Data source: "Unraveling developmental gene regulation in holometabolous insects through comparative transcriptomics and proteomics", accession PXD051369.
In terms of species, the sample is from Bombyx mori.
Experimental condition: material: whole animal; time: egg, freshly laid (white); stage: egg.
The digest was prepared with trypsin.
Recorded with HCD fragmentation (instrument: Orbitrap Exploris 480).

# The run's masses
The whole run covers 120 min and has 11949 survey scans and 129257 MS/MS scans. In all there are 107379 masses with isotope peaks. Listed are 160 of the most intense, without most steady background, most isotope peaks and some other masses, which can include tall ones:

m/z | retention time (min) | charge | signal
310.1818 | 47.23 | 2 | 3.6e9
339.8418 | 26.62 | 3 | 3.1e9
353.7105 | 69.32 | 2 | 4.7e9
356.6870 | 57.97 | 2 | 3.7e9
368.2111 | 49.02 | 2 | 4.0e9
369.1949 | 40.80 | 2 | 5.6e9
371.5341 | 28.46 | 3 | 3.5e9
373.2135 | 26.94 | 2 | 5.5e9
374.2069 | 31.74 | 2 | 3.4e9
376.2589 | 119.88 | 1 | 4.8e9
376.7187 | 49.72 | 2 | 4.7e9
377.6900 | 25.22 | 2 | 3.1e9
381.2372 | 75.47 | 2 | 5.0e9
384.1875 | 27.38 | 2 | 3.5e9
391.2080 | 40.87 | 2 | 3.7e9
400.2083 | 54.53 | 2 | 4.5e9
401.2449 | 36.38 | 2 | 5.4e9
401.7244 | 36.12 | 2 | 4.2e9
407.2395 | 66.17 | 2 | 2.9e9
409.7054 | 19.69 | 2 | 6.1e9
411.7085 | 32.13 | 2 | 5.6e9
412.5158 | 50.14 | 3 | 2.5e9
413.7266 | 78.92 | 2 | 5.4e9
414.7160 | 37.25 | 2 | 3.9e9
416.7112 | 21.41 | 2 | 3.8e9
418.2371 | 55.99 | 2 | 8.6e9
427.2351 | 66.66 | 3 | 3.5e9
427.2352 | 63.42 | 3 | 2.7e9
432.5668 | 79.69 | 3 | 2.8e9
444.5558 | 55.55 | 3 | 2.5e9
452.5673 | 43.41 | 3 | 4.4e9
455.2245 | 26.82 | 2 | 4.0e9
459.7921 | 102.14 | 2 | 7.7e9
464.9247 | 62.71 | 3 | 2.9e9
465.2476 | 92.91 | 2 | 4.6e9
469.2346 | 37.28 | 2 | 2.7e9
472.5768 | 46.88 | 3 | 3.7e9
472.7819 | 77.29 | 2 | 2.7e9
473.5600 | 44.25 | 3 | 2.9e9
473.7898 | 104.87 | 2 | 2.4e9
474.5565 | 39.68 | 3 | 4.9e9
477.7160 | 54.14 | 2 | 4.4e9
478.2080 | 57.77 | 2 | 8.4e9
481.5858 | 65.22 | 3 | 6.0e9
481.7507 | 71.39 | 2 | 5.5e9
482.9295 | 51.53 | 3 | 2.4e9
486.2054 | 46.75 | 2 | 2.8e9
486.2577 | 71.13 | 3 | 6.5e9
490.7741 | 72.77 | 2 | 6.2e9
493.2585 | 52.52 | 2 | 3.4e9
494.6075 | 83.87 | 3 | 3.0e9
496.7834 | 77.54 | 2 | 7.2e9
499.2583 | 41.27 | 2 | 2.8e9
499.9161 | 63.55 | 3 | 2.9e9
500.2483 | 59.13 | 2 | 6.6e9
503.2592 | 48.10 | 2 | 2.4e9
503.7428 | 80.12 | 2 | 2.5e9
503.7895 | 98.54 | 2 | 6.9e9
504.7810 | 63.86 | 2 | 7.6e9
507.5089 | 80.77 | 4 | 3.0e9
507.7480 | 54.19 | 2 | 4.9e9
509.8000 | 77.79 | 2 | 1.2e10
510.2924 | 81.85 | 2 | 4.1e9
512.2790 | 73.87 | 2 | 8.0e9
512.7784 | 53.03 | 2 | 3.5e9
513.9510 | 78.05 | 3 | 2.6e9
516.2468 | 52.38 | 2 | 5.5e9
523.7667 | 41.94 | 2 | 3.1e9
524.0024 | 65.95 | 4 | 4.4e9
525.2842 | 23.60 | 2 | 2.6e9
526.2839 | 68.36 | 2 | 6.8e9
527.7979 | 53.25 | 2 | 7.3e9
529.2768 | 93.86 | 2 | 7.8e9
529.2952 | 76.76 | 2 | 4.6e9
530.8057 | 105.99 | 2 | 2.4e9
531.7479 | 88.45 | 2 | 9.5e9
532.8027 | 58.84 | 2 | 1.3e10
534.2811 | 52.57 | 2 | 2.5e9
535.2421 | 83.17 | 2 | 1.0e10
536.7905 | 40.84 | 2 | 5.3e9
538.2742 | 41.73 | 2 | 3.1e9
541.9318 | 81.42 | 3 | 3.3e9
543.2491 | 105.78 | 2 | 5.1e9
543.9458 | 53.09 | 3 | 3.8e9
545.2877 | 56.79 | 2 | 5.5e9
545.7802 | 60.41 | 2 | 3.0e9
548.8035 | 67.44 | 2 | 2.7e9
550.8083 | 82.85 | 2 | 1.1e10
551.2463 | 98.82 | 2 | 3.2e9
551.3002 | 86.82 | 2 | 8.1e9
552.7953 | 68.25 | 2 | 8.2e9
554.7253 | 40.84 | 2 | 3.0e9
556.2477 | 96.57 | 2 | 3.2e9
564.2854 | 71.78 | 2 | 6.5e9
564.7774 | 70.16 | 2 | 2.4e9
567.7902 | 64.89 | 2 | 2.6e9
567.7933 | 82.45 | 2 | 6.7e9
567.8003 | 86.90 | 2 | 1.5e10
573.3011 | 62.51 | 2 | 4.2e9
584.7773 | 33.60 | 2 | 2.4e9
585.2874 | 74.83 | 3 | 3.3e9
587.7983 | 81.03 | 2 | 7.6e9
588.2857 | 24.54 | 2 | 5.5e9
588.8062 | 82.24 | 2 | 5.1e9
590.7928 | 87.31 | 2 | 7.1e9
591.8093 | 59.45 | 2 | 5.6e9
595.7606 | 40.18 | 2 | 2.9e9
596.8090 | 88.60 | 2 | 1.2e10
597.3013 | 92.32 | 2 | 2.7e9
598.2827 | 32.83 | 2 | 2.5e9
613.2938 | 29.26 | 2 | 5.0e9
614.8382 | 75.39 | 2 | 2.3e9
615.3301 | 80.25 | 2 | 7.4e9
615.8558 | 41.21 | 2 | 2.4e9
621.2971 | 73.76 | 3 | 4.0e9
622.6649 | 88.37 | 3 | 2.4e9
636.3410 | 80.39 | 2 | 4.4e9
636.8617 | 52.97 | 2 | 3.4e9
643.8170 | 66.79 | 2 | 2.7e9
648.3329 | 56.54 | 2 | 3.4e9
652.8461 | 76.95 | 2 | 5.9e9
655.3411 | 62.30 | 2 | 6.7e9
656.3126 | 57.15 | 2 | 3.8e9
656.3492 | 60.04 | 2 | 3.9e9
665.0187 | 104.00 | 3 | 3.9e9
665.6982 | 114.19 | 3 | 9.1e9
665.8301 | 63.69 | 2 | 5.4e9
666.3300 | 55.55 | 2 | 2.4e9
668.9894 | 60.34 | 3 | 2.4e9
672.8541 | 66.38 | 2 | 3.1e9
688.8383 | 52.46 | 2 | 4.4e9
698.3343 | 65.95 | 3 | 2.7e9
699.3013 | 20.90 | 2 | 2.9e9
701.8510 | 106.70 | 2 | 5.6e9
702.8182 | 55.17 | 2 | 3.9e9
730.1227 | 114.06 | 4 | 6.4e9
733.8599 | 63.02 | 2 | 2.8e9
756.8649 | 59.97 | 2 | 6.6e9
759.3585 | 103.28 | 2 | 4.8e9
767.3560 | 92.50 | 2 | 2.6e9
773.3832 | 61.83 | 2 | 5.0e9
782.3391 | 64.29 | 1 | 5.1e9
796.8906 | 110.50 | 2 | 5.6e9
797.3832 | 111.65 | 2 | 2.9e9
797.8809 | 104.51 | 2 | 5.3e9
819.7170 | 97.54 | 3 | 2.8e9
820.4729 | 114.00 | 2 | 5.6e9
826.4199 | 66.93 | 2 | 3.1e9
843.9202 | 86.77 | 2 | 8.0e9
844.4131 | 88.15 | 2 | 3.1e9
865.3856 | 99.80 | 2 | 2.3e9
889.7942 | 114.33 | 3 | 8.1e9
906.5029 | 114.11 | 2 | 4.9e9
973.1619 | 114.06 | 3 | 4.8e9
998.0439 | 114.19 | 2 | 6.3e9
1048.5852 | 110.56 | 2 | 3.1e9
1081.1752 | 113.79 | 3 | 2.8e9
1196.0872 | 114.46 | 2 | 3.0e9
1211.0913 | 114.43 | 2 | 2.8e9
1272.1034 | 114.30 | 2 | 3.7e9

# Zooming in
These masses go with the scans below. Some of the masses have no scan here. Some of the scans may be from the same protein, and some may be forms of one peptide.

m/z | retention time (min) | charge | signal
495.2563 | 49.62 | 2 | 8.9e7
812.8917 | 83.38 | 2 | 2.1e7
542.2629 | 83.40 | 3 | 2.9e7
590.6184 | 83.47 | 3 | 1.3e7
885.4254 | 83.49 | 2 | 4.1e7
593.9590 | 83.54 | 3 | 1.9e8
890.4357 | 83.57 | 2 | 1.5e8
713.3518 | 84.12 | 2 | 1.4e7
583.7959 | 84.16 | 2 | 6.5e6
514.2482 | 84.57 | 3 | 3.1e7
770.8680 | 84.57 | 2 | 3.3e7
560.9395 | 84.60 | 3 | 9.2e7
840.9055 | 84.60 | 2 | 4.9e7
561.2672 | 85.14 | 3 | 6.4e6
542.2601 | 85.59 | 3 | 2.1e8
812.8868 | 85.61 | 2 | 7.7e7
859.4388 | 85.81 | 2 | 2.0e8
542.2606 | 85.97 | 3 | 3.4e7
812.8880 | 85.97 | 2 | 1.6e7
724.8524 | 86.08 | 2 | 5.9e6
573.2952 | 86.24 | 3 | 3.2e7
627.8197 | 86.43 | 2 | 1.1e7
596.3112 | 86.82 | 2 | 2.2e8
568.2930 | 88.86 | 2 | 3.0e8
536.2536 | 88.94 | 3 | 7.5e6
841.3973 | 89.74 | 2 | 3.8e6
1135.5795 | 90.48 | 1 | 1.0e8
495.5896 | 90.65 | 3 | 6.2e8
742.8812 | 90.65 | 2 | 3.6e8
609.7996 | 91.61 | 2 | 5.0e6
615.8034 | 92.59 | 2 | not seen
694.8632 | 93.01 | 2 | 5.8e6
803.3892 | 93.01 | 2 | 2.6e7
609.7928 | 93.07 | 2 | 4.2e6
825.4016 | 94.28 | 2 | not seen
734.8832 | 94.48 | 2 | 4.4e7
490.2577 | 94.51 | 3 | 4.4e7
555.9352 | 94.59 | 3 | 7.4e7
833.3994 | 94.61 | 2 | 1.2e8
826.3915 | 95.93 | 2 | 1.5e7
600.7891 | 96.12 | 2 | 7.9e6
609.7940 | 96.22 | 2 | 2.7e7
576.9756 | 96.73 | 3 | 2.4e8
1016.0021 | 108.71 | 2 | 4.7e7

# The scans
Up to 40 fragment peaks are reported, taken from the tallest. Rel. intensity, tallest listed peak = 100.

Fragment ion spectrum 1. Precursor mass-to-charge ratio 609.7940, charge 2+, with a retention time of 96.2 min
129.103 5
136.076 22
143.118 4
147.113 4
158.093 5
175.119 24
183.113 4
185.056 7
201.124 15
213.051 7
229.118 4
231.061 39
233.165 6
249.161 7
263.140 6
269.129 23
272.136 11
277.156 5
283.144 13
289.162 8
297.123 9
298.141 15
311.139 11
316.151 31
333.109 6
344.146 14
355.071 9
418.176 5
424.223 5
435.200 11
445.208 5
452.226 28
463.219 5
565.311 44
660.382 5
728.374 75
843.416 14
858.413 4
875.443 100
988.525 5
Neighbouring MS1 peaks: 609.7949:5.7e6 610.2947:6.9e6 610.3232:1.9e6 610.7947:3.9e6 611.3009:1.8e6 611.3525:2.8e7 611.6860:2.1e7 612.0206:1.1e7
Match: DN(+0.98)LFYIYNR
Assignment confidence: 98%
Also possible: -
Annotated peaks:
mz,ion
175.119,y1
289.162,y2
452.226,y3
565.311,y4
728.374,y5
875.443,y6
988.525,y7
231.061,b2
344.146,b3
158.093,y1-NH3
272.136,y2-NH3
435.200,y3-NH3
858.413,y6-NH3
213.051,b2-H2O
316.151,a3
201.124,N(+0.98)L-CO internal
229.118,N(+0.98)L internal
249.161,YI-CO internal
277.156,YI internal
283.144,FY-CO internal
311.139,FY internal
424.223,LFY internal
136.076,immonium Y

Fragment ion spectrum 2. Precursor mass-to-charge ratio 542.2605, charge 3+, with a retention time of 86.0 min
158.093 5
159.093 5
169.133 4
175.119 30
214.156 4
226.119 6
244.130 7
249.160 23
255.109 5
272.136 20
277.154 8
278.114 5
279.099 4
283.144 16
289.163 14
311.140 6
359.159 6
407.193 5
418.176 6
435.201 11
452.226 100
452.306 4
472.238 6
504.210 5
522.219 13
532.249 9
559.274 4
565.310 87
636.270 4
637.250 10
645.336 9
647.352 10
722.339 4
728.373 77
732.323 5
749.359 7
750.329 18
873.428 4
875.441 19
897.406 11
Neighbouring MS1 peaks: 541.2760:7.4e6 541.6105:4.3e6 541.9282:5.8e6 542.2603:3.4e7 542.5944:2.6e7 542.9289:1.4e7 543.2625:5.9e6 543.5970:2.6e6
Compared with scan 1, the neutral mass is about 406.19 Da heavier. Recurring here: that scan's y1, y2, y3, y4, y5 and y6. Moved by the same mass: scan 1's b2 to 637.250 (b5 here), b3 to 750.329 (b6 here).
Match: YDKDN(+0.98)LFYIYNR
Assignment confidence: 99%
Also possible: -
Annotated peaks:
mz,ion
175.119,y1
289.163,y2
452.226,y3
565.310,y4
728.373,y5
875.441,y6
279.099,b2
407.193,b3
522.219,b4
637.250,b5
750.329,b6
897.406,b7
158.093,y1-NH3
272.136,y2-NH3
435.201,y3-NH3
504.210,b4-H2O
732.323,b6-H2O
722.339,a6
244.130,DK internal
249.160,YI-CO internal
277.154,YI internal
278.114,YN internal
283.144,FY-CO internal
311.140,FY internal
359.159,DKD internal
472.238,KDN(+0.98)L internal

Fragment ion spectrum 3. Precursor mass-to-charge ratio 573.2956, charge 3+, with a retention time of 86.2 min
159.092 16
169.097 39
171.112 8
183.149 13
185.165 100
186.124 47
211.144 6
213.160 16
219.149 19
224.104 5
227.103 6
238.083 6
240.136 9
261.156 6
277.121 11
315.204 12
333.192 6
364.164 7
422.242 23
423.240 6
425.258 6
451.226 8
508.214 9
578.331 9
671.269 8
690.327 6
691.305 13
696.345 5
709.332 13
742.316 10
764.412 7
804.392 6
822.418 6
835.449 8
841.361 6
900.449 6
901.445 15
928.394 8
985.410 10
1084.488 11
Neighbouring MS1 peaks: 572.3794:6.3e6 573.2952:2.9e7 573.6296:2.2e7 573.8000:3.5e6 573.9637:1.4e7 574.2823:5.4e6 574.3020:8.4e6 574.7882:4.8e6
Match: VIGSPEHYAWGVK(+57.02)AF
Assignment confidence: 35%
Also possible: another sequence or form (65%)
Annotated peaks:
mz,ion
422.242,y3
261.156,y4^2+
578.331,y5
764.412,y6
835.449,y7
213.160,b2
185.165,a2
364.164,PEH internal
159.092,immonium W

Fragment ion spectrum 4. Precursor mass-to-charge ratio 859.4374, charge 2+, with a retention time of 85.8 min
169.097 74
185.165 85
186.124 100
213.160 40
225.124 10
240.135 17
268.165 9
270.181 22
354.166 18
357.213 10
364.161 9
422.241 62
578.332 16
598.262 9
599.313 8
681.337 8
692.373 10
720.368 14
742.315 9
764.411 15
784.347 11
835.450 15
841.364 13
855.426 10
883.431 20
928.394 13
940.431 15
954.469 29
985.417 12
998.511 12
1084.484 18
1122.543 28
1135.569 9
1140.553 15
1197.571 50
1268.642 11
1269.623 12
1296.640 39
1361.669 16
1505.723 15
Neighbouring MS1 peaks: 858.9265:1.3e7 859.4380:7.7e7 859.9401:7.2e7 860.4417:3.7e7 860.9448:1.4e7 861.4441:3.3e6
Match: VIGSPEHYAWGVK(+57.02)AF
Assignment confidence: 70%
Also possible: another sequence or form (30%)
Annotated peaks:
mz,ion
422.241,y3
578.332,y5
764.411,y6
835.450,y7
998.511,y8
1135.569,y9
1361.669,y11
681.337,y11^2+
1505.723,y13
213.160,b2
270.181,b3
357.213,b4
720.368,b7
883.431,b8
954.469,b9
1140.553,b10
1197.571,b11
1296.640,b12
1122.543,b10-H2O
185.165,a2
692.373,a7
1268.642,a12
364.161,PEH internal
598.262,PEHYA internal
784.347,PEHYAW internal

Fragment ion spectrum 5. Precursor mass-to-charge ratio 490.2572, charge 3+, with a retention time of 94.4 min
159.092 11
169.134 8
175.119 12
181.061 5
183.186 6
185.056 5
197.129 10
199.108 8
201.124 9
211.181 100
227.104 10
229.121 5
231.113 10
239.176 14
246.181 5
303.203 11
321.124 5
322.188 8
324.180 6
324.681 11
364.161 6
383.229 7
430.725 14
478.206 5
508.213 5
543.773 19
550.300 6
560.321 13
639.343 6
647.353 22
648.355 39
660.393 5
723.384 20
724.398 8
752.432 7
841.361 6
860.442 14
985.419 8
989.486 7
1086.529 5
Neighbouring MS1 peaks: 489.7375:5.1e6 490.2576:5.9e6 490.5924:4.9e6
Match: (+26.02)-VIGSPEHYAWGVK
Assignment confidence: 80%
Also possible: another sequence or form (20%)
Annotated peaks:
mz,ion
246.181,y2
303.203,y3
560.321,y5
723.384,y6
860.442,y7
430.725,y7^2+
989.486,y8
1086.529,y9
543.773,y9^2+
239.176,b2
383.229,b4
211.181,a2
199.108,PE-CO internal
227.104,PE internal
364.161,PEH internal
159.092,immonium W

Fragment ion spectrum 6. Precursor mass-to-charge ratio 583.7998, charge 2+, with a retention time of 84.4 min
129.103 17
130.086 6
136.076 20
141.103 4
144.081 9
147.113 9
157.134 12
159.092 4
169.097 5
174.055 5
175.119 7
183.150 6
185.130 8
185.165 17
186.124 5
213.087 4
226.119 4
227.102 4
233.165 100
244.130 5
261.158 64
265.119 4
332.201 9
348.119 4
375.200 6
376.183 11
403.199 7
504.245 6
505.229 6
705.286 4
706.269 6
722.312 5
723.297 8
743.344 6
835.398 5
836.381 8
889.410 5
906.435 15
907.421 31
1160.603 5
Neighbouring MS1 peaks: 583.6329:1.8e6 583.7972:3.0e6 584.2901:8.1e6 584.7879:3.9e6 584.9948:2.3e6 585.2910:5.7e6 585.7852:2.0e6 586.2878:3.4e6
Match: FIALW(+31.99)ENNK
Assignment confidence: 90%
Also possible: -
Annotated peaks:
mz,ion
147.113,y1
375.200,y3
504.245,y4
722.312,y5
835.398,y6
261.158,b2
332.201,b3
906.435,b7
129.103,y1-H2O
130.086,y1-NH3
244.130,y2-NH3
705.286,y5-NH3
889.410,b7-NH3
233.165,a2
157.134,IA-CO internal
185.130,IA internal
348.119,W(+31.99)E internal
403.199,ALW(+31.99) internal
159.092,immonium W

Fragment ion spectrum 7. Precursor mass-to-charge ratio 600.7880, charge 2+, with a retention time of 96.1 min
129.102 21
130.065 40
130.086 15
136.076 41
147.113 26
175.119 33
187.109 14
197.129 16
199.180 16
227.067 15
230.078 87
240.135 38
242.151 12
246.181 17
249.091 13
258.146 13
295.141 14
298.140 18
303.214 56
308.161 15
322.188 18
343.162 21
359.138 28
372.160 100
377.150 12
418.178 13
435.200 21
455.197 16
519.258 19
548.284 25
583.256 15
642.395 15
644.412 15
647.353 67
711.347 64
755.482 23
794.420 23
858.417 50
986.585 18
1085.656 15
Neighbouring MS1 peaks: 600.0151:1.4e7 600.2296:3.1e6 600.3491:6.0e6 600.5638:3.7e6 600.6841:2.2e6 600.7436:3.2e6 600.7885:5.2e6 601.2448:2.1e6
Match: DNLFYIYN(-17.03)R
Assignment confidence: 75%
Also possible: another sequence or form (25%)
Annotated peaks:
mz,ion
175.119,y1
435.200,y3
548.284,y4
711.347,y5
858.417,y6
230.078,b2
343.162,b3
418.178,y3-NH3
136.076,immonium Y

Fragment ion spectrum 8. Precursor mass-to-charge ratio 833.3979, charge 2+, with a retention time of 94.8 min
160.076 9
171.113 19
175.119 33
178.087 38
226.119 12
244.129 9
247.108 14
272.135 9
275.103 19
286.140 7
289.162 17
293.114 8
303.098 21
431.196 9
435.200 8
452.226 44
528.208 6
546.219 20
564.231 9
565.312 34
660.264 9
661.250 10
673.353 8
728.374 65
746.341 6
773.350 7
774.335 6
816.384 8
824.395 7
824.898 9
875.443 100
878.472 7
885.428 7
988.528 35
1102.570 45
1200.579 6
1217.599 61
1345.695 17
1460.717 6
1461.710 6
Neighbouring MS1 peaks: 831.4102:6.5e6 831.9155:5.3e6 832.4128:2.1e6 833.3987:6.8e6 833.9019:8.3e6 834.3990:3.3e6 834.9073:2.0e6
Against scan 2, the neutral mass is about 41.02 Da heavier. Recurring here: scan 2's y1, y2, y3, y4, y5 and y6.
Match: (+42.01)-YDKDNLFYIYNR
Assignment confidence: 90%
Also possible: -
Annotated peaks:
mz,ion
175.119,y1
289.162,y2
452.226,y3
565.312,y4
728.374,y5
875.443,y6
988.528,y7
1102.570,y8
1217.599,y9
1345.695,y10
673.353,y10^2+
1460.717,y11
564.231,b4
746.341,b11^2+
272.135,y2-NH3
435.200,y3-NH3
1200.579,y9-NH3
303.098,b2-H2O
431.196,b3-H2O
546.219,b4-H2O
660.264,b5-H2O
661.250,b5-NH3
773.350,b6-H2O
774.335,b6-NH3
178.087,a1
293.114,a2
824.395,precursor-H2O^2+
244.129,DK internal
824.898,precursor-H2O^2+ iso1
1461.710,y11 iso1

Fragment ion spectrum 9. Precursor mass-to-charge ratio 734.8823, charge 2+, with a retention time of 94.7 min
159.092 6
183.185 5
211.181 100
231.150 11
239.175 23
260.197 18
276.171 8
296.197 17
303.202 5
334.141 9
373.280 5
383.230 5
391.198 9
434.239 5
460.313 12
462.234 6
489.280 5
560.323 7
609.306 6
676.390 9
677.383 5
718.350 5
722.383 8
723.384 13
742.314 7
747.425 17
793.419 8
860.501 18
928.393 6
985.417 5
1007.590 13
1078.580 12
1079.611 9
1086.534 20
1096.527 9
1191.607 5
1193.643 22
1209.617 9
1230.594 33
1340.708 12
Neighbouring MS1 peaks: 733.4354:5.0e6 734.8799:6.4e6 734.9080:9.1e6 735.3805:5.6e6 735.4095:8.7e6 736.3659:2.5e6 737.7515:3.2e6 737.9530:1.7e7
Match: (+26.02)-VIGSPEHYAWGVK
Assignment confidence: 85%
Also possible: another sequence or form (15%)
Annotated peaks:
mz,ion
303.202,y3
489.280,y4
560.323,y5
723.384,y6
1086.534,y9
1230.594,y11
239.175,b2
296.197,b3
383.230,b4
211.181,a2
159.092,immonium W

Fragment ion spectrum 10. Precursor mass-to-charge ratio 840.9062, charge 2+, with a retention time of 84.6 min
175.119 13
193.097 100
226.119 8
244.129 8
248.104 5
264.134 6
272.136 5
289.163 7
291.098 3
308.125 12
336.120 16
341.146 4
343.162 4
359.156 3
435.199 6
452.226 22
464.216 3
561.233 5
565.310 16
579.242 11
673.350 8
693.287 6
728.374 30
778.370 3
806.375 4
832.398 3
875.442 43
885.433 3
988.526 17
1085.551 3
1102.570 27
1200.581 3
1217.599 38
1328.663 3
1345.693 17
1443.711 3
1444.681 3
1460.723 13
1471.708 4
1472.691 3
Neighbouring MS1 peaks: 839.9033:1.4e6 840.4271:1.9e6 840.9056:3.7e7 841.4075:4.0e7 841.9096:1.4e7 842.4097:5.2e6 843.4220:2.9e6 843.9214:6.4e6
Relative to scan 8, the neutral mass is about 15.02 Da heavier. The peaks in common include that scan's y5, y6, y7, y8, y9, y10, y10^2+ and y11. Moved by the same mass: that scan's b4 to 579.242.
Match: (+57.02)-YDKDNLFYIYNR
Assignment confidence: 85%
Also possible: another sequence or form (15%)
Annotated peaks:
mz,ion
175.119,y1
289.163,y2
452.226,y3
565.310,y4
728.374,y5
875.442,y6
988.526,y7
1102.570,y8
1217.599,y9
1345.693,y10
673.350,y10^2+
1460.723,y11
336.120,b2
464.216,b3
579.242,b4
693.287,b5
806.375,b6
272.136,y2-NH3
435.199,y3-NH3
1085.551,y8-NH3
1200.581,y9-NH3
1328.663,y10-NH3
561.233,b4-H2O
193.097,a1
308.125,a2
778.370,a6
832.398,precursor-NH3^2+
244.129,DK internal
343.162,DNL internal
359.156,DKD internal

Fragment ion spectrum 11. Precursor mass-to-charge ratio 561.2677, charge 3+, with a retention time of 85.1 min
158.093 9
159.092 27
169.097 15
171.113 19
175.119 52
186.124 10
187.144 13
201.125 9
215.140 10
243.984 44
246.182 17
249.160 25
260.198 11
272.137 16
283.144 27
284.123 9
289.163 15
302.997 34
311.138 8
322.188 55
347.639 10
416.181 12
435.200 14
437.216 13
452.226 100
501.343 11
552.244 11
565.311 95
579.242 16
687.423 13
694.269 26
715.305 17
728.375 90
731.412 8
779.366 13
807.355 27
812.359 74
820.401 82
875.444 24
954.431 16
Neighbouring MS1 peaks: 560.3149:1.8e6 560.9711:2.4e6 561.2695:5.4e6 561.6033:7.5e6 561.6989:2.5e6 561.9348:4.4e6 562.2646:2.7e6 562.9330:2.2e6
Compared with scan 10, the neutral mass is about 0.98 Da heavier. Shared peaks include scan 10's y1, y2, y3, y4, y5 and y6. Shifted by that mass: that scan's b5 to 694.269, b6 to 807.355.
Match: YDK(+58.01)DNLFYIYNR
Assignment confidence: 70%
Also possible: another sequence or form (30%)
Annotated peaks:
mz,ion
175.119,y1
289.163,y2
452.226,y3
565.311,y4
728.375,y5
875.444,y6
694.269,b5
347.639,b5^2+
807.355,b6
954.431,b7
158.093,y1-NH3
272.137,y2-NH3
435.200,y3-NH3
283.144,FY-CO internal
311.138,FY internal
416.181,K(+58.01)DN internal

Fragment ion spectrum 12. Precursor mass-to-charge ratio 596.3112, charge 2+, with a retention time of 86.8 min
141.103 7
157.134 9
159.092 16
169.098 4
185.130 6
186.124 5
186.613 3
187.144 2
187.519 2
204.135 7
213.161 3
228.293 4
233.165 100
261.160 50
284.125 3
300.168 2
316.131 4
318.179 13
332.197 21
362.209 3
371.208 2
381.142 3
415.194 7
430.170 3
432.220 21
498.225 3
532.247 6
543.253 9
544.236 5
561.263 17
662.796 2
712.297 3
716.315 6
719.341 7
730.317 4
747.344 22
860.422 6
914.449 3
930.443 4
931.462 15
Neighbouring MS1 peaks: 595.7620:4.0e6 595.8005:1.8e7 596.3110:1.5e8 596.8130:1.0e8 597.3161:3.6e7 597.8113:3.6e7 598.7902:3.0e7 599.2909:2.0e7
Match: not identified

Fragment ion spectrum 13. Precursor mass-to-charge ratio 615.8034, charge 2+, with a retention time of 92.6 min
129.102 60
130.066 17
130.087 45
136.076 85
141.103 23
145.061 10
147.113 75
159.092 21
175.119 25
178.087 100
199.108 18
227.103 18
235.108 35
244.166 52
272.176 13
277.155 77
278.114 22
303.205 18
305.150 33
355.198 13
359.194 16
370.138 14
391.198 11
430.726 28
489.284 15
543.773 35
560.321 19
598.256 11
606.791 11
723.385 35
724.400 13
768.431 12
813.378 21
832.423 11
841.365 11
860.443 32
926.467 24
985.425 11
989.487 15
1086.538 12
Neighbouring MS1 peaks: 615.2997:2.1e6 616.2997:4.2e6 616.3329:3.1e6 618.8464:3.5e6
Compared with scan 9, the neutral mass is about 238.16 Da lighter. Shared peaks include scan 9's y3, y4, y5, y6 and y9.
Match: GSPEHYAWGVK
Assignment confidence: 90%
Also possible: -
Annotated peaks:
mz,ion
147.113,y1
303.205,y3
489.284,y4
560.321,y5
723.385,y6
860.443,y7
430.726,y7^2+
989.487,y8
1086.538,y9
543.773,y9^2+
145.061,b2
985.425,b9
129.102,y1-H2O
130.087,y1-NH3
606.791,precursor-H2O^2+
199.108,PE-CO internal
227.103,PE internal
235.108,YA internal
136.076,immonium Y
159.092,immonium W

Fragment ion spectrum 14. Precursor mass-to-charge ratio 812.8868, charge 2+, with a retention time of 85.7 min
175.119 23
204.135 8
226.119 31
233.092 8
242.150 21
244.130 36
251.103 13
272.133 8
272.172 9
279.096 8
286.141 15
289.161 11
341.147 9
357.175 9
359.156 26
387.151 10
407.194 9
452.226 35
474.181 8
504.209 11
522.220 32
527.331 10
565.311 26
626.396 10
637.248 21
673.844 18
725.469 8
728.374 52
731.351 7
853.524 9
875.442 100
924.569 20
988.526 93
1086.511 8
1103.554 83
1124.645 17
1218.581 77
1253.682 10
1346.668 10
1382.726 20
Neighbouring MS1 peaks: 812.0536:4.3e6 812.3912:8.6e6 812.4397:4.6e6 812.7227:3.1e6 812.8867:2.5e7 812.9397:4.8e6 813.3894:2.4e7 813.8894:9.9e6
The same neutral mass as scan 2, at another charge and at about the same time. The peaks in common include scan 2's b4, b5, y1, y2, y3, y4, y5 and y6.
Match: YDKDN(+0.98)LFYIYNR
Assignment confidence: 99%
Also possible: -
Annotated peaks:
mz,ion
175.119,y1
289.161,y2
452.226,y3
565.311,y4
728.374,y5
875.442,y6
988.526,y7
1103.554,y8
1218.581,y9
1346.668,y10
673.844,y10^2+
731.351,y11^2+
279.096,b2
407.194,b3
522.220,b4
637.248,b5
272.133,y2-NH3
504.209,b4-H2O
251.103,a2
244.130,DK internal
359.156,DKD internal
474.181,DKDN(+0.98) internal

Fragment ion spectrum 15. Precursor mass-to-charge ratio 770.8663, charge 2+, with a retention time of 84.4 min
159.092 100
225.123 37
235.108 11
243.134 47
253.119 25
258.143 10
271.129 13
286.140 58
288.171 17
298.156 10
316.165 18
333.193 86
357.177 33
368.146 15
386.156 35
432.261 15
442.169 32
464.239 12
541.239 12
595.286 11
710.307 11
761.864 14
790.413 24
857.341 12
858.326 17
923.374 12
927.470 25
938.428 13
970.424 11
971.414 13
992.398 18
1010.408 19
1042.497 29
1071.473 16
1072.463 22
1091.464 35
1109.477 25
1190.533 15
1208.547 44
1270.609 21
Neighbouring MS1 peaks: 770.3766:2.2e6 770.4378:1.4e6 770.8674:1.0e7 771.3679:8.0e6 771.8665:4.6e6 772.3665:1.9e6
Match: DGLALTLSNDVHGND
Assignment confidence: 99%
Also possible: -
Annotated peaks:
mz,ion
442.169,y4
541.239,y5
857.341,y8
970.424,y9
1071.473,y10
286.140,b3
357.177,b4
258.143,a3
761.864,precursor-H2O^2+

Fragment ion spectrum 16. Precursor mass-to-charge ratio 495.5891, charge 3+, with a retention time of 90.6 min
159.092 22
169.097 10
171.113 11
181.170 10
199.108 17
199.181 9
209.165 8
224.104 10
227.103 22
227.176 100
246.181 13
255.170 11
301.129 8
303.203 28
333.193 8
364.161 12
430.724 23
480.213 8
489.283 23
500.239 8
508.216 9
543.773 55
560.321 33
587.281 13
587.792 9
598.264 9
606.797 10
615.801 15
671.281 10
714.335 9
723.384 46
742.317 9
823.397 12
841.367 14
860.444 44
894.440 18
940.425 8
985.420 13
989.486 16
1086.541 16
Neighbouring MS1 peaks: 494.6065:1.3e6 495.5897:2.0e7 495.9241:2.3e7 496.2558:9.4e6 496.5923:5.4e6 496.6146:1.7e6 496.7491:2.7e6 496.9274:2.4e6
Compared with scan 9, this peptide measures about 16.00 Da heavier. Shared peaks include that scan's y3, y4, y5, y6 and y9. Moved by the same mass: scan 9's b2 to 255.170.
Match: (+42.01)-VIGSPEHYAWGVK
Assignment confidence: 85%
Also possible: another sequence or form (15%)
Annotated peaks:
mz,ion
246.181,y2
303.203,y3
489.283,y4
560.321,y5
723.384,y6
860.444,y7
430.724,y7^2+
989.486,y8
1086.541,y9
543.773,y9^2+
615.801,y11^2+
255.170,b2
606.797,y11-H2O^2+
227.176,a2
171.113,IG internal
199.108,PE-CO internal
227.103,PE internal
301.129,HY internal
364.161,PEH internal
598.264,PEHYA internal
159.092,immonium W

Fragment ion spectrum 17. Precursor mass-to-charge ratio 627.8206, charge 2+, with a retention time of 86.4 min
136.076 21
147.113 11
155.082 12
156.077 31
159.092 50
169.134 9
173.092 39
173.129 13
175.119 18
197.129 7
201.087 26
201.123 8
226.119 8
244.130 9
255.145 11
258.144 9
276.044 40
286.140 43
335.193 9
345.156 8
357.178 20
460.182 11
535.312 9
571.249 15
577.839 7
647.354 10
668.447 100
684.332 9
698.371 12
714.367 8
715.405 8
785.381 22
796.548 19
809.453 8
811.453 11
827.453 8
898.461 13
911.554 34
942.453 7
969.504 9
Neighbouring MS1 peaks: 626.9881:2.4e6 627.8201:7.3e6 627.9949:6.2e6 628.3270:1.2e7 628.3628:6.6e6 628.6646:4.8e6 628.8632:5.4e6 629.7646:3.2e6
Relative to scan 15, this peptide measures about 286.09 Da lighter. Recurring here: scan 15's b3 and b4. Moved by the same mass: scan 15's y4 to 156.077 (y1 here), y5 to 255.145 (y2 here), y8 to 571.249 (y5 here), y9 to 684.332 (y6 here), y10 to 785.381 (y7 here).
Match: DGLALTLSNDVH
Assignment confidence: 99%
Also possible: -
Annotated peaks:
mz,ion
156.077,y1
255.145,y2
571.249,y5
684.332,y6
785.381,y7
898.461,y8
969.504,y9
286.140,b3
357.178,b4
258.144,a3

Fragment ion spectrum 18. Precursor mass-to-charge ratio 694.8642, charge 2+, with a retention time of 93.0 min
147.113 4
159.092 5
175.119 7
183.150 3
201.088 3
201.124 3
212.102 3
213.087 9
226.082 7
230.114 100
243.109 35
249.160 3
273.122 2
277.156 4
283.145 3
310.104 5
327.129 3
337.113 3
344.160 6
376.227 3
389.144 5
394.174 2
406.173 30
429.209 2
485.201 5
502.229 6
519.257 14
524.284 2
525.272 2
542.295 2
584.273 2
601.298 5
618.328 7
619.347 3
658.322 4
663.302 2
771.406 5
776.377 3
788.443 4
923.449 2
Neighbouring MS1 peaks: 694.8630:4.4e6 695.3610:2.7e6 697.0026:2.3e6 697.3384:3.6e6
Match: NQYLVLGVGTNPN
Assignment confidence: 99%
Also possible: -
Annotated peaks:
mz,ion
230.114,y2
344.160,y3
502.229,y5
601.298,y6
658.322,y7
771.406,y8
243.109,b2
406.173,b3
519.257,b4
618.328,b5
788.443,b7
212.102,y2-H2O
213.087,y2-NH3
327.129,y3-NH3
485.201,y5-NH3
584.273,y6-NH3
226.082,b2-NH3
389.144,b3-NH3
249.160,YL-CO internal
273.122,GTN internal
277.156,YL internal
376.227,YLV internal

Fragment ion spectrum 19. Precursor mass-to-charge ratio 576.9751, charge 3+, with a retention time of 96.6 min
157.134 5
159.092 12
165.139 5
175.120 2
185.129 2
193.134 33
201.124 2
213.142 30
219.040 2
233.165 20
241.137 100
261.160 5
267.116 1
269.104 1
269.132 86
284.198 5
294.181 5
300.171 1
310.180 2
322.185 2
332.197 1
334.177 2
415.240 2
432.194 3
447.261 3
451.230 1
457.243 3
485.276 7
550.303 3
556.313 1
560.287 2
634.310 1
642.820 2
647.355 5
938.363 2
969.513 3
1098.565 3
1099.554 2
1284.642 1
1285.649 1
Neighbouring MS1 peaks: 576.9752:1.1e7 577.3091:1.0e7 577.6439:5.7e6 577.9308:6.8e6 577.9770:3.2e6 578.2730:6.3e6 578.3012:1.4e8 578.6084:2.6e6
Compared with scan 6, this peptide measures about 562.32 Da heavier. Recurring here: that scan's b2 and b3. Moved by the same mass: that scan's y5 to 1284.642 (y9 here).
Match: FIALWENNK(+57.02)VYFK
Assignment confidence: 70%
Also possible: another sequence or form (30%)
Annotated peaks:
mz,ion
294.181,y2
457.243,y3
556.313,y4
969.513,y7
1098.565,y8
1284.642,y9
642.820,y9^2+
261.160,b2
332.197,b3
634.310,y9-NH3^2+
233.165,a2
159.092,immonium W
1285.649,y9 iso1

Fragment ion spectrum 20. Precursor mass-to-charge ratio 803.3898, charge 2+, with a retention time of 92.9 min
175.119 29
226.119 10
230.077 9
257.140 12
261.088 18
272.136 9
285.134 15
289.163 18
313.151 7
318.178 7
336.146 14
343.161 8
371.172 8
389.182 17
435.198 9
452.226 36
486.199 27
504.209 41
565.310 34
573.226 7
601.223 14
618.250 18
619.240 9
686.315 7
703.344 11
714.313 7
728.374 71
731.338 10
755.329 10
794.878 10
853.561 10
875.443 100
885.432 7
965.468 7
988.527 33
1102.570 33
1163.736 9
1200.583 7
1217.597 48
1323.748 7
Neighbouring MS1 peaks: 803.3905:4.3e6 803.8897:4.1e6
Against scan 10, this peptide measures about 75.03 Da lighter. The peaks in common include scan 10's y2, y3, y4, y5, y6, y7, y8 and y9. Shifted by that mass: scan 10's b2 to 261.088, b3 to 389.182, b4 to 504.209, b5 to 618.250, b6 to 731.338.
Match: YD(-18.01)KDNLFYIYNR
Assignment confidence: 85%
Also possible: another sequence or form (15%)
Annotated peaks:
mz,ion
175.119,y1
289.163,y2
452.226,y3
565.310,y4
728.374,y5
875.443,y6
988.527,y7
1102.570,y8
1217.597,y9
261.088,b2
389.182,b3
504.209,b4
618.250,b5
731.338,b6
272.136,y2-NH3
435.198,y3-NH3
371.172,b3-H2O
486.199,b4-H2O
601.223,b5-NH3
714.313,b6-NH3
703.344,a6
794.878,precursor-NH3^2+
226.119,D(-18.01)K internal
230.077,DN internal
343.161,DNL internal

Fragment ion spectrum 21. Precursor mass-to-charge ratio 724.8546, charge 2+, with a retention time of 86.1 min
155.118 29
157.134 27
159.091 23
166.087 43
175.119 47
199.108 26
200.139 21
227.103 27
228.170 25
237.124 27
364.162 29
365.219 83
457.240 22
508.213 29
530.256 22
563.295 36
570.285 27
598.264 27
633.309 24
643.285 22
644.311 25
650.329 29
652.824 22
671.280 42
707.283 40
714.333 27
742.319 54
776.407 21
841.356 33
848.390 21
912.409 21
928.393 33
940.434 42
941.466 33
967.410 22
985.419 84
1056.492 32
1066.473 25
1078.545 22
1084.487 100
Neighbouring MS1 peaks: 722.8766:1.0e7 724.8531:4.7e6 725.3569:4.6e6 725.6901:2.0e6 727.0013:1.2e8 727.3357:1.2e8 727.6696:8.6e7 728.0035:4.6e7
Against scan 13, this peptide measures about 218.10 Da heavier. Shared peaks include that scan's b9. Moved by the same mass, divided by the ion's charge: that scan's y1 to 365.219 (y3 here), y7 to 1078.545 (y9 here), y9^2+ to 652.824 (y11^2+ here).
Match: GSPEHYAWGVKAF
Assignment confidence: 99%
Also possible: -
Annotated peaks:
mz,ion
166.087,y1
237.124,y2
365.219,y3
1078.545,y9
652.824,y11^2+
508.213,b5
671.280,b6
742.319,b7
928.393,b8
985.419,b9
1084.487,b10
644.311,y11-NH3^2+
967.410,b9-H2O
1066.473,b10-H2O
633.309,b12-H2O^2+
643.285,a6
1056.492,a10
199.108,PE-CO internal
200.139,KA internal
227.103,PE internal
228.170,VK internal
364.162,PEH internal
598.264,PEHYA internal
159.091,immonium W

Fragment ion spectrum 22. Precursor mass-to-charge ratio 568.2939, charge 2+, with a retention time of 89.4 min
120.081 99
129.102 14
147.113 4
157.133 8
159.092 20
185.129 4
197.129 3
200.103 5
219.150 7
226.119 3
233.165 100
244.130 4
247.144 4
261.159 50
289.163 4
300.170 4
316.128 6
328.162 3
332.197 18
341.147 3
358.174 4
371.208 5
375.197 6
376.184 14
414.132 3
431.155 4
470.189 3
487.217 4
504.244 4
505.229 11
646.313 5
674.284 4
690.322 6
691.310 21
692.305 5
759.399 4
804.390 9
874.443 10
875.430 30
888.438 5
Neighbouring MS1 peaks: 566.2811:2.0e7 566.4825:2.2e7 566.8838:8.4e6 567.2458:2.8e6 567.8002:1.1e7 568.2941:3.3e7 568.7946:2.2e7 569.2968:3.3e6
Against scan 6, the neutral mass is about 31.01 Da lighter. Shared peaks include scan 6's b2, b3 and y1. Moved by the same mass: that scan's y5 to 691.310, y6 to 804.390.
Match: FIALWENN(+0.98)K
Assignment confidence: 85%
Also possible: FIALWEN(+0.98)NK (15%)
Too few site-determining ions to place the modification firmly.
Annotated peaks (top candidate):
mz,ion
147.113,y1
376.184,y3
505.229,y4
691.310,y5
804.390,y6
875.430,y7
261.159,b2
332.197,b3
874.443,b7
129.102,y1-H2O
244.130,y2-H2O
358.174,y3-H2O
487.217,y4-H2O
674.284,y5-NH3
233.165,a2
157.133,IA-CO internal
185.129,IA internal
300.170,LW internal
316.128,WE internal
371.208,ALW internal
120.081,immonium F
159.092,immonium W

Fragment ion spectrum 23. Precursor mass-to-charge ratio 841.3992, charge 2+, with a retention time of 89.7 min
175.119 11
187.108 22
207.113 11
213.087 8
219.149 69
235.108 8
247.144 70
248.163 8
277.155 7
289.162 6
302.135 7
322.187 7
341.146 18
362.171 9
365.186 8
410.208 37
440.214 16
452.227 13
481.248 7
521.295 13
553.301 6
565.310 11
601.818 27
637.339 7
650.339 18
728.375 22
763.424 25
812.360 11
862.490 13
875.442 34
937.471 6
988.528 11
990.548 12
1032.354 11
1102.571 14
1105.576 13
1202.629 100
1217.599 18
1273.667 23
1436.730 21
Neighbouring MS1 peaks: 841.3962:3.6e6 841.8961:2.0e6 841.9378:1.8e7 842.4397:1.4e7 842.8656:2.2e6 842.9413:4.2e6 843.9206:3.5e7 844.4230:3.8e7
Against scan 10, this peptide measures about 0.99 Da heavier. Shared peaks include scan 10's y2, y3, y4, y5, y6, y7, y8 and y9.
Match: YDK(+58.01)DNLFYIYNR
Assignment confidence: 70%
Also possible: another sequence or form (30%)
Annotated peaks:
mz,ion
175.119,y1
289.162,y2
452.227,y3
565.310,y4
728.375,y5
875.442,y6
988.528,y7
1102.571,y8
1217.599,y9

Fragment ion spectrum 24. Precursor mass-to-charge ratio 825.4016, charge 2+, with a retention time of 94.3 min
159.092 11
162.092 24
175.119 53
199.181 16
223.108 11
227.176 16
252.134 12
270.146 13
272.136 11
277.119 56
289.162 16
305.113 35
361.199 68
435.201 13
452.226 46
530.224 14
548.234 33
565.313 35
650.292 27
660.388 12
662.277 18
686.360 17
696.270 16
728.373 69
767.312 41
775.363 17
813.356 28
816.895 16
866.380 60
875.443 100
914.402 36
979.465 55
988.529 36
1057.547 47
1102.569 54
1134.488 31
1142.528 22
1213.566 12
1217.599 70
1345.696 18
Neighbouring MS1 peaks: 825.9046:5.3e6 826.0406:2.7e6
Relative to scan 10, this peptide measures about 31.01 Da lighter. Recurring here: scan 10's y3, y4, y5, y6, y7, y8, y9 and y10. Moved by the same mass: that scan's b2 to 305.113, b4 to 548.234, b5 to 662.277, b6 to 775.363.
Match: (+26.02)-YDKDNLFYIYNR
Assignment confidence: 90%
Also possible: -
Annotated peaks:
mz,ion
175.119,y1
289.162,y2
452.226,y3
565.313,y4
728.373,y5
875.443,y6
988.529,y7
1102.569,y8
1217.599,y9
1345.696,y10
305.113,b2
548.234,b4
662.277,b5
775.363,b6
272.136,y2-NH3
435.201,y3-NH3
530.224,b4-H2O
162.092,a1
277.119,a2
816.895,precursor-NH3^2+

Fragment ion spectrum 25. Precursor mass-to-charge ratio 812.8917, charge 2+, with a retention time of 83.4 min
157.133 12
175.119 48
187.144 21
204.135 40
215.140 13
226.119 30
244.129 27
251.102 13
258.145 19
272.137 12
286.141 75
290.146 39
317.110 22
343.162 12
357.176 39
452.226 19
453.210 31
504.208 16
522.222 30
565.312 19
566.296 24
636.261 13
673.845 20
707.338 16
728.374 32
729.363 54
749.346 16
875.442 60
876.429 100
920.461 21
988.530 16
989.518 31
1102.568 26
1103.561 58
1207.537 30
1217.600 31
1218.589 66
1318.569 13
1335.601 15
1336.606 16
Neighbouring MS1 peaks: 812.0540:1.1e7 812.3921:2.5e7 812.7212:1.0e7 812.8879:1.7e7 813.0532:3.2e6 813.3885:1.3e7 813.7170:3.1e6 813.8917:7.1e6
The same precursor as scan 14, but 2 min earlier. A modification may sit on another residue here, which would move the fragments between the two sites. Recurring here: scan 14's b4, y1, y8, y9 and y10^2+.
Match: YDKDNLFYIYN(+0.98)R
Assignment confidence: 85%
Also possible: another sequence or form (15%)
Annotated peaks:
mz,ion
175.119,y1
290.146,y2
453.210,y3
566.296,y4
729.363,y5
876.429,y6
989.518,y7
1103.561,y8
1218.589,y9
673.845,y10^2+
522.222,b4
636.261,b5
749.346,b6
1335.601,b10
272.137,y2-H2O
504.208,b4-H2O
251.102,a2
244.129,DK internal
343.162,DNL internal
1336.606,b10 iso1

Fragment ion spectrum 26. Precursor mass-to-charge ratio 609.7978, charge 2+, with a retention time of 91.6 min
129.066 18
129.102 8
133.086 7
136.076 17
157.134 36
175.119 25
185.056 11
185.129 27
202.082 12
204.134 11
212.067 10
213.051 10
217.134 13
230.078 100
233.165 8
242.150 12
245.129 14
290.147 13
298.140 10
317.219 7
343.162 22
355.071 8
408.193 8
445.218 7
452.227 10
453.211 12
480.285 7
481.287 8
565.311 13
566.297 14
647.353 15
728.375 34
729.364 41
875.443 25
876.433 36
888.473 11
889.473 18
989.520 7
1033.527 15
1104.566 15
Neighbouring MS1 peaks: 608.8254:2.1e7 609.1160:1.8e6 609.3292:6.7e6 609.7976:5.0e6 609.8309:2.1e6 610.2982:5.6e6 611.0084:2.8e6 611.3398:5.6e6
Against scan 25, this peptide measures about 406.19 Da lighter. Recurring here: scan 25's y1, y2, y3, y4, y5, y6 and y7. Moved by the same mass: scan 25's b5 to 230.078 (b2 here), b6 to 343.162 (b3 here).
Match: DNLFYIYN(+0.98)R
Assignment confidence: 90%
Also possible: -
Annotated peaks:
mz,ion
175.119,y1
290.147,y2
453.211,y3
566.297,y4
729.364,y5
876.433,y6
989.520,y7
230.078,b2
343.162,b3
212.067,b2-H2O
213.051,b2-NH3
202.082,a2
136.076,immonium Y

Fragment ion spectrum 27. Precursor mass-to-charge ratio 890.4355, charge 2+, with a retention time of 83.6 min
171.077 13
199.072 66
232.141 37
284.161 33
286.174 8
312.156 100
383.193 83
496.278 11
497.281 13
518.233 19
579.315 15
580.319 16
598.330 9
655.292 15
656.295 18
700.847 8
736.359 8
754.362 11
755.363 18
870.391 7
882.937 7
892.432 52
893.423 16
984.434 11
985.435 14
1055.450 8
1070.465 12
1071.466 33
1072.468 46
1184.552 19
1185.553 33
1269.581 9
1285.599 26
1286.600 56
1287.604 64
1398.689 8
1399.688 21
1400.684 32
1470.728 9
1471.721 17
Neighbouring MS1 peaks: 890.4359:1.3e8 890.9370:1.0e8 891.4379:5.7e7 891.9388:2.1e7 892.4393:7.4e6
Match: (+26.02)-DGLALTLSNDVHGNDGR
Assignment confidence: 85%
Also possible: another sequence or form (15%)
Annotated peaks:
mz,ion
232.141,y2
518.233,y5
655.292,y6
754.362,y7
1070.465,y10
199.072,b2
312.156,b3
383.193,b4
496.278,b5
579.315,b6-H2O
171.077,a2
284.161,a3
286.174,ALT internal

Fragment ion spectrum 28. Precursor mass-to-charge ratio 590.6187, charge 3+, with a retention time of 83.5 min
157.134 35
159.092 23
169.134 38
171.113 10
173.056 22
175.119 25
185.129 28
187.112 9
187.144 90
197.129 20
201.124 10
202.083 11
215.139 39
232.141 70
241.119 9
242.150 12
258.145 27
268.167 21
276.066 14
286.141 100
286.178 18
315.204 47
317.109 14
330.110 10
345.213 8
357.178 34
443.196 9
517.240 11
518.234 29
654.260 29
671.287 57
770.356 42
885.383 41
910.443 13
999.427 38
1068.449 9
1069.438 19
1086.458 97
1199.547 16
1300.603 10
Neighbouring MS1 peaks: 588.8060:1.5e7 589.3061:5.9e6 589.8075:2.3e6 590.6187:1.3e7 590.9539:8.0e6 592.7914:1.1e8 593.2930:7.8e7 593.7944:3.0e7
Relative to scan 15, this peptide measures about 229.12 Da heavier. Shared peaks include scan 15's b3 and b4. Shifted by that mass: scan 15's y4 to 671.287 (y6 here), y5 to 770.356 (y7 here), y8 to 1086.458 (y10 here), y9 to 1199.547 (y11 here), y10 to 1300.603 (y12 here).
Match: DGLALTLSNDVH(+15.99)GNDGR
Assignment confidence: 90%
Also possible: -
Annotated peaks:
mz,ion
175.119,y1
232.141,y2
518.234,y5
671.287,y6
770.356,y7
885.383,y8
443.196,y8^2+
999.427,y9
1086.458,y10
1199.547,y11
1300.603,y12
173.056,b2
286.141,b3
357.178,b4
654.260,y6-NH3
1068.449,y10-H2O
1069.438,y10-NH3
258.145,a3
157.134,LA-CO internal
171.113,GL internal
185.129,LA internal
187.144,LT-CO internal
197.129,LT-H2O internal
201.124,LS internal
202.083,SN internal
215.139,LT internal
242.150,GLA internal
268.167,ALT-H2O internal
286.178,ALT internal
317.109,SND internal

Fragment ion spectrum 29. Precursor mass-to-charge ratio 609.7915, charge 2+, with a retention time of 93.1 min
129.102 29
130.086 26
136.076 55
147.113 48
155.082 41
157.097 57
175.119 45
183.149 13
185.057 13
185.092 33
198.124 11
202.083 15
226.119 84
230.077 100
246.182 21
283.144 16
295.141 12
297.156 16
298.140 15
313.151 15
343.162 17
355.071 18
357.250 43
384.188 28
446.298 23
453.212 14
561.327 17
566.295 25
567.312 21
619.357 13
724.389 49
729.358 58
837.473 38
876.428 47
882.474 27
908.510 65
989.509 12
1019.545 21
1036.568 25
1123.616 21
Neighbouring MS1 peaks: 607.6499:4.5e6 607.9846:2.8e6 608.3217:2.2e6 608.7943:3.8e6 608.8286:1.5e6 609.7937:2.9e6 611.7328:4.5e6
The same precursor as scan 26, but 2 min later. The peaks in common include that scan's b2, b3, y1, y3, y4, y5, y6 and y7.
Match: DNLFYIYN(+0.98)R
Assignment confidence: 98%
Also possible: -
Annotated peaks:
mz,ion
175.119,y1
453.212,y3
566.295,y4
729.358,y5
876.428,y6
989.509,y7
230.077,b2
343.162,b3
202.083,a2
136.076,immonium Y

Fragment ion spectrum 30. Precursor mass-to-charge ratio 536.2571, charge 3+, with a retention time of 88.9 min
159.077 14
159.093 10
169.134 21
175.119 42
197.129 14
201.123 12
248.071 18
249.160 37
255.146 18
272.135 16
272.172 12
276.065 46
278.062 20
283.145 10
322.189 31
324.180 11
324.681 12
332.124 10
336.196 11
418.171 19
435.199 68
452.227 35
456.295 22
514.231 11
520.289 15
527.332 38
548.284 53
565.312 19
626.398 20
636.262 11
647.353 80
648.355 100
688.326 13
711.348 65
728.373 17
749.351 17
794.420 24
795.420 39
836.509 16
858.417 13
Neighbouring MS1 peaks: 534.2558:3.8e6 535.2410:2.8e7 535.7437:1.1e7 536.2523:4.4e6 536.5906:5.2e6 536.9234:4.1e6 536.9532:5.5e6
Match: no peptide assigned

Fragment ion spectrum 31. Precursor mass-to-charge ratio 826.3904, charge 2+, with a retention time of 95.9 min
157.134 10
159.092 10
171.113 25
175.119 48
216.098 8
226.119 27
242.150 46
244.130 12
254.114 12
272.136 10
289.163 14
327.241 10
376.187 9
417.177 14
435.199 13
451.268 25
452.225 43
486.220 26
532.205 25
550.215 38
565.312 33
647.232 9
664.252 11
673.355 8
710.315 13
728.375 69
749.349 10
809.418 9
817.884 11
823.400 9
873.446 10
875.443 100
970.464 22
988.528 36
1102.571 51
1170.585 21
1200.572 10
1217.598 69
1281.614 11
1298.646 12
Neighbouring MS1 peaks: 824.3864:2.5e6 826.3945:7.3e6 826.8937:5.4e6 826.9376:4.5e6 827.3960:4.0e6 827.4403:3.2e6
Against scan 10, the neutral mass is about 29.03 Da lighter. The peaks in common include that scan's y3, y4, y5, y6, y7, y8, y9 and y10^2+. Shifted by that mass: scan 10's b4 to 550.215.
Match: (+27.99)-YDKDNLFYIYNR
Assignment confidence: 90%
Also possible: -
Annotated peaks:
mz,ion
175.119,y1
289.163,y2
452.225,y3
565.312,y4
728.375,y5
875.443,y6
988.528,y7
1102.571,y8
1217.598,y9
673.355,y10^2+
550.215,b4
272.136,y2-NH3
435.199,y3-NH3
417.177,b3-H2O
532.205,b4-H2O
647.232,b5-NH3
817.884,precursor-NH3^2+
244.130,DK internal

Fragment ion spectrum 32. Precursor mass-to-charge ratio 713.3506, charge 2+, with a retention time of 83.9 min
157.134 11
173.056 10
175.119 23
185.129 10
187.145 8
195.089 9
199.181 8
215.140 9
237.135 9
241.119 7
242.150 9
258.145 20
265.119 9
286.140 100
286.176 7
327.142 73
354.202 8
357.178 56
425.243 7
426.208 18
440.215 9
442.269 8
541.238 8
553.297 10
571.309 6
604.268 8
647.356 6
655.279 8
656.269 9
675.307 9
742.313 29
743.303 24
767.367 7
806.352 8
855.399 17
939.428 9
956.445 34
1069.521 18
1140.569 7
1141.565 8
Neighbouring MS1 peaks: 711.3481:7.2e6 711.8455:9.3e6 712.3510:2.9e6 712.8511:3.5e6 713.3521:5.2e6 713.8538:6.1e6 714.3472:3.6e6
Against scan 15, the neutral mass is about 115.03 Da lighter. Shared peaks include that scan's b3 and b4. Moved by the same mass: scan 15's y4 to 327.142 (y3 here), y5 to 426.208 (y4 here), y8 to 742.313 (y7 here), y9 to 855.399 (y8 here), y10 to 956.445 (y9 here).
Match: DGLALTLSNDVHGN
Assignment confidence: 99%
Also possible: -
Annotated peaks:
mz,ion
327.142,y3
426.208,y4
541.238,y5
655.279,y6
742.313,y7
855.399,y8
956.445,y9
1069.521,y10
1140.569,y11
173.056,b2
286.140,b3
357.178,b4
571.309,b6
939.428,y9-NH3
553.297,b6-H2O
258.145,a3
157.134,LA-CO internal
185.129,LA internal
187.145,LT-CO internal
195.089,HG internal
215.140,LT internal
237.135,VH internal
242.150,GLA internal
286.176,ALT internal
1141.565,y11 iso1

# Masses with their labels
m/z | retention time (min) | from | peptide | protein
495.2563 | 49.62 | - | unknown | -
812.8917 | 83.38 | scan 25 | YDKDNLFYIYN(+0.98)R | a variant or close relative of LP3
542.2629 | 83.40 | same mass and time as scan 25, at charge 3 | YDKDNLFYIYN(+0.98)R | a variant or close relative of LP3
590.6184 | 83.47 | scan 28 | DGLALTLSNDVH(+15.99)GNDGR | a variant or close relative of LP3
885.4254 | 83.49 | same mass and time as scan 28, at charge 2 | DGLALTLSNDVH(+15.99)GNDGR | a variant or close relative of LP3
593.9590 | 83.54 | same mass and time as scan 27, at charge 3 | (+26.02)-DGLALTLSNDVHGNDGR | a variant or close relative of LP3
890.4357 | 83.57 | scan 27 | (+26.02)-DGLALTLSNDVHGNDGR | a variant or close relative of LP3
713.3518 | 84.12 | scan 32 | DGLALTLSNDVHGN | a variant or close relative of LP3
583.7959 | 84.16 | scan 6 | FIALW(+31.99)ENNK | a variant or close relative of LP3
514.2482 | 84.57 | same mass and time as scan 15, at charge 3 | DGLALTLSNDVHGND | a variant or close relative of LP3
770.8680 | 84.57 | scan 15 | DGLALTLSNDVHGND | a variant or close relative of LP3
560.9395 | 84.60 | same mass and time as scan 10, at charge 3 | (+57.02)-YDKDNLFYIYNR | a variant or close relative of LP3
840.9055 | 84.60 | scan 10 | (+57.02)-YDKDNLFYIYNR | a variant or close relative of LP3
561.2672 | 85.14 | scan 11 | YDK(+58.01)DNLFYIYNR (uncertain) | a variant or close relative of LP3, if the peptide is right
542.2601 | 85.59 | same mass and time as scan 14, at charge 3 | YDKDN(+0.98)LFYIYNR | a variant or close relative of LP3
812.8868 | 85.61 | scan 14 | YDKDN(+0.98)LFYIYNR | a variant or close relative of LP3
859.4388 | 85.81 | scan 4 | VIGSPEHYAWGVK(+57.02)AF (uncertain) | a variant or close relative of LP3, if the peptide is right
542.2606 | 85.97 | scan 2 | YDKDN(+0.98)LFYIYNR | a variant or close relative of LP3
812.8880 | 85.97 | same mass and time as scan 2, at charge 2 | YDKDN(+0.98)LFYIYNR | a variant or close relative of LP3
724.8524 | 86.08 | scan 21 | GSPEHYAWGVKAF | a variant or close relative of LP3
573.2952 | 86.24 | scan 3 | VIGSPEHYAWGVK(+57.02)AF (only a guess) | a variant or close relative of LP3, if the peptide is right
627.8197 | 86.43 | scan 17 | DGLALTLSNDVH | a variant or close relative of LP3
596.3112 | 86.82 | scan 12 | unknown | -
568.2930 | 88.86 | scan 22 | FIALWENN(+0.98)K (site uncertain) | a variant or close relative of LP3
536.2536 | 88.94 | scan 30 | unknown | -
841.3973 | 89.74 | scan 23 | YDK(+58.01)DNLFYIYNR (uncertain) | a variant or close relative of LP3, if the peptide is right
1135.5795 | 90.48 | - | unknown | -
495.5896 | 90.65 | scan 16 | (+42.01)-VIGSPEHYAWGVK | a variant or close relative of LP3
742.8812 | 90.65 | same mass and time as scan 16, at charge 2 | (+42.01)-VIGSPEHYAWGVK | a variant or close relative of LP3
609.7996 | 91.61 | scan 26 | DNLFYIYN(+0.98)R | a variant or close relative of LP3
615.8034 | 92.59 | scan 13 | GSPEHYAWGVK | a variant or close relative of LP3
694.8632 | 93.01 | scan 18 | NQYLVLGVGTNPN | a variant or close relative of LP3
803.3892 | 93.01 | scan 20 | YD(-18.01)KDNLFYIYNR | a variant or close relative of LP3
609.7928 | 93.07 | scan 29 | DNLFYIYN(+0.98)R | a variant or close relative of LP3
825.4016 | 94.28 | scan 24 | (+26.02)-YDKDNLFYIYNR | a variant or close relative of LP3
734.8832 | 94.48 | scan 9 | (+26.02)-VIGSPEHYAWGVK | a variant or close relative of LP3
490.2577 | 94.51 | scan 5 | (+26.02)-VIGSPEHYAWGVK (uncertain) | a variant or close relative of LP3, if the peptide is right
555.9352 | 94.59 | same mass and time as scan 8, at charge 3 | (+42.01)-YDKDNLFYIYNR | a variant or close relative of LP3
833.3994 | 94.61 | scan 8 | (+42.01)-YDKDNLFYIYNR | a variant or close relative of LP3
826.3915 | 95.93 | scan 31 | (+27.99)-YDKDNLFYIYNR | a variant or close relative of LP3
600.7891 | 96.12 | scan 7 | DNLFYIYN(-17.03)R (uncertain) | a variant or close relative of LP3, if the peptide is right
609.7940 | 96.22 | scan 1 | DN(+0.98)LFYIYNR | a variant or close relative of LP3
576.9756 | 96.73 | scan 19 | FIALWENNK(+57.02)VYFK (uncertain) | a variant or close relative of LP3, if the peptide is right
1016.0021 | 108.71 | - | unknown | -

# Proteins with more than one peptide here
- Scans 1, 2, 6, 8, 9, 10, 13, 14, 15, 16, 17, 18, 20, 21, 22, 24, 25, 26, 27, 28, 29, 31 and 32: 11 peptides of Low molecular mass lipoprotein 3 (LP3, Q00802) or of its close relatives. Scans 3, 4, 5, 7, 11, 19 and 23 may belong here too.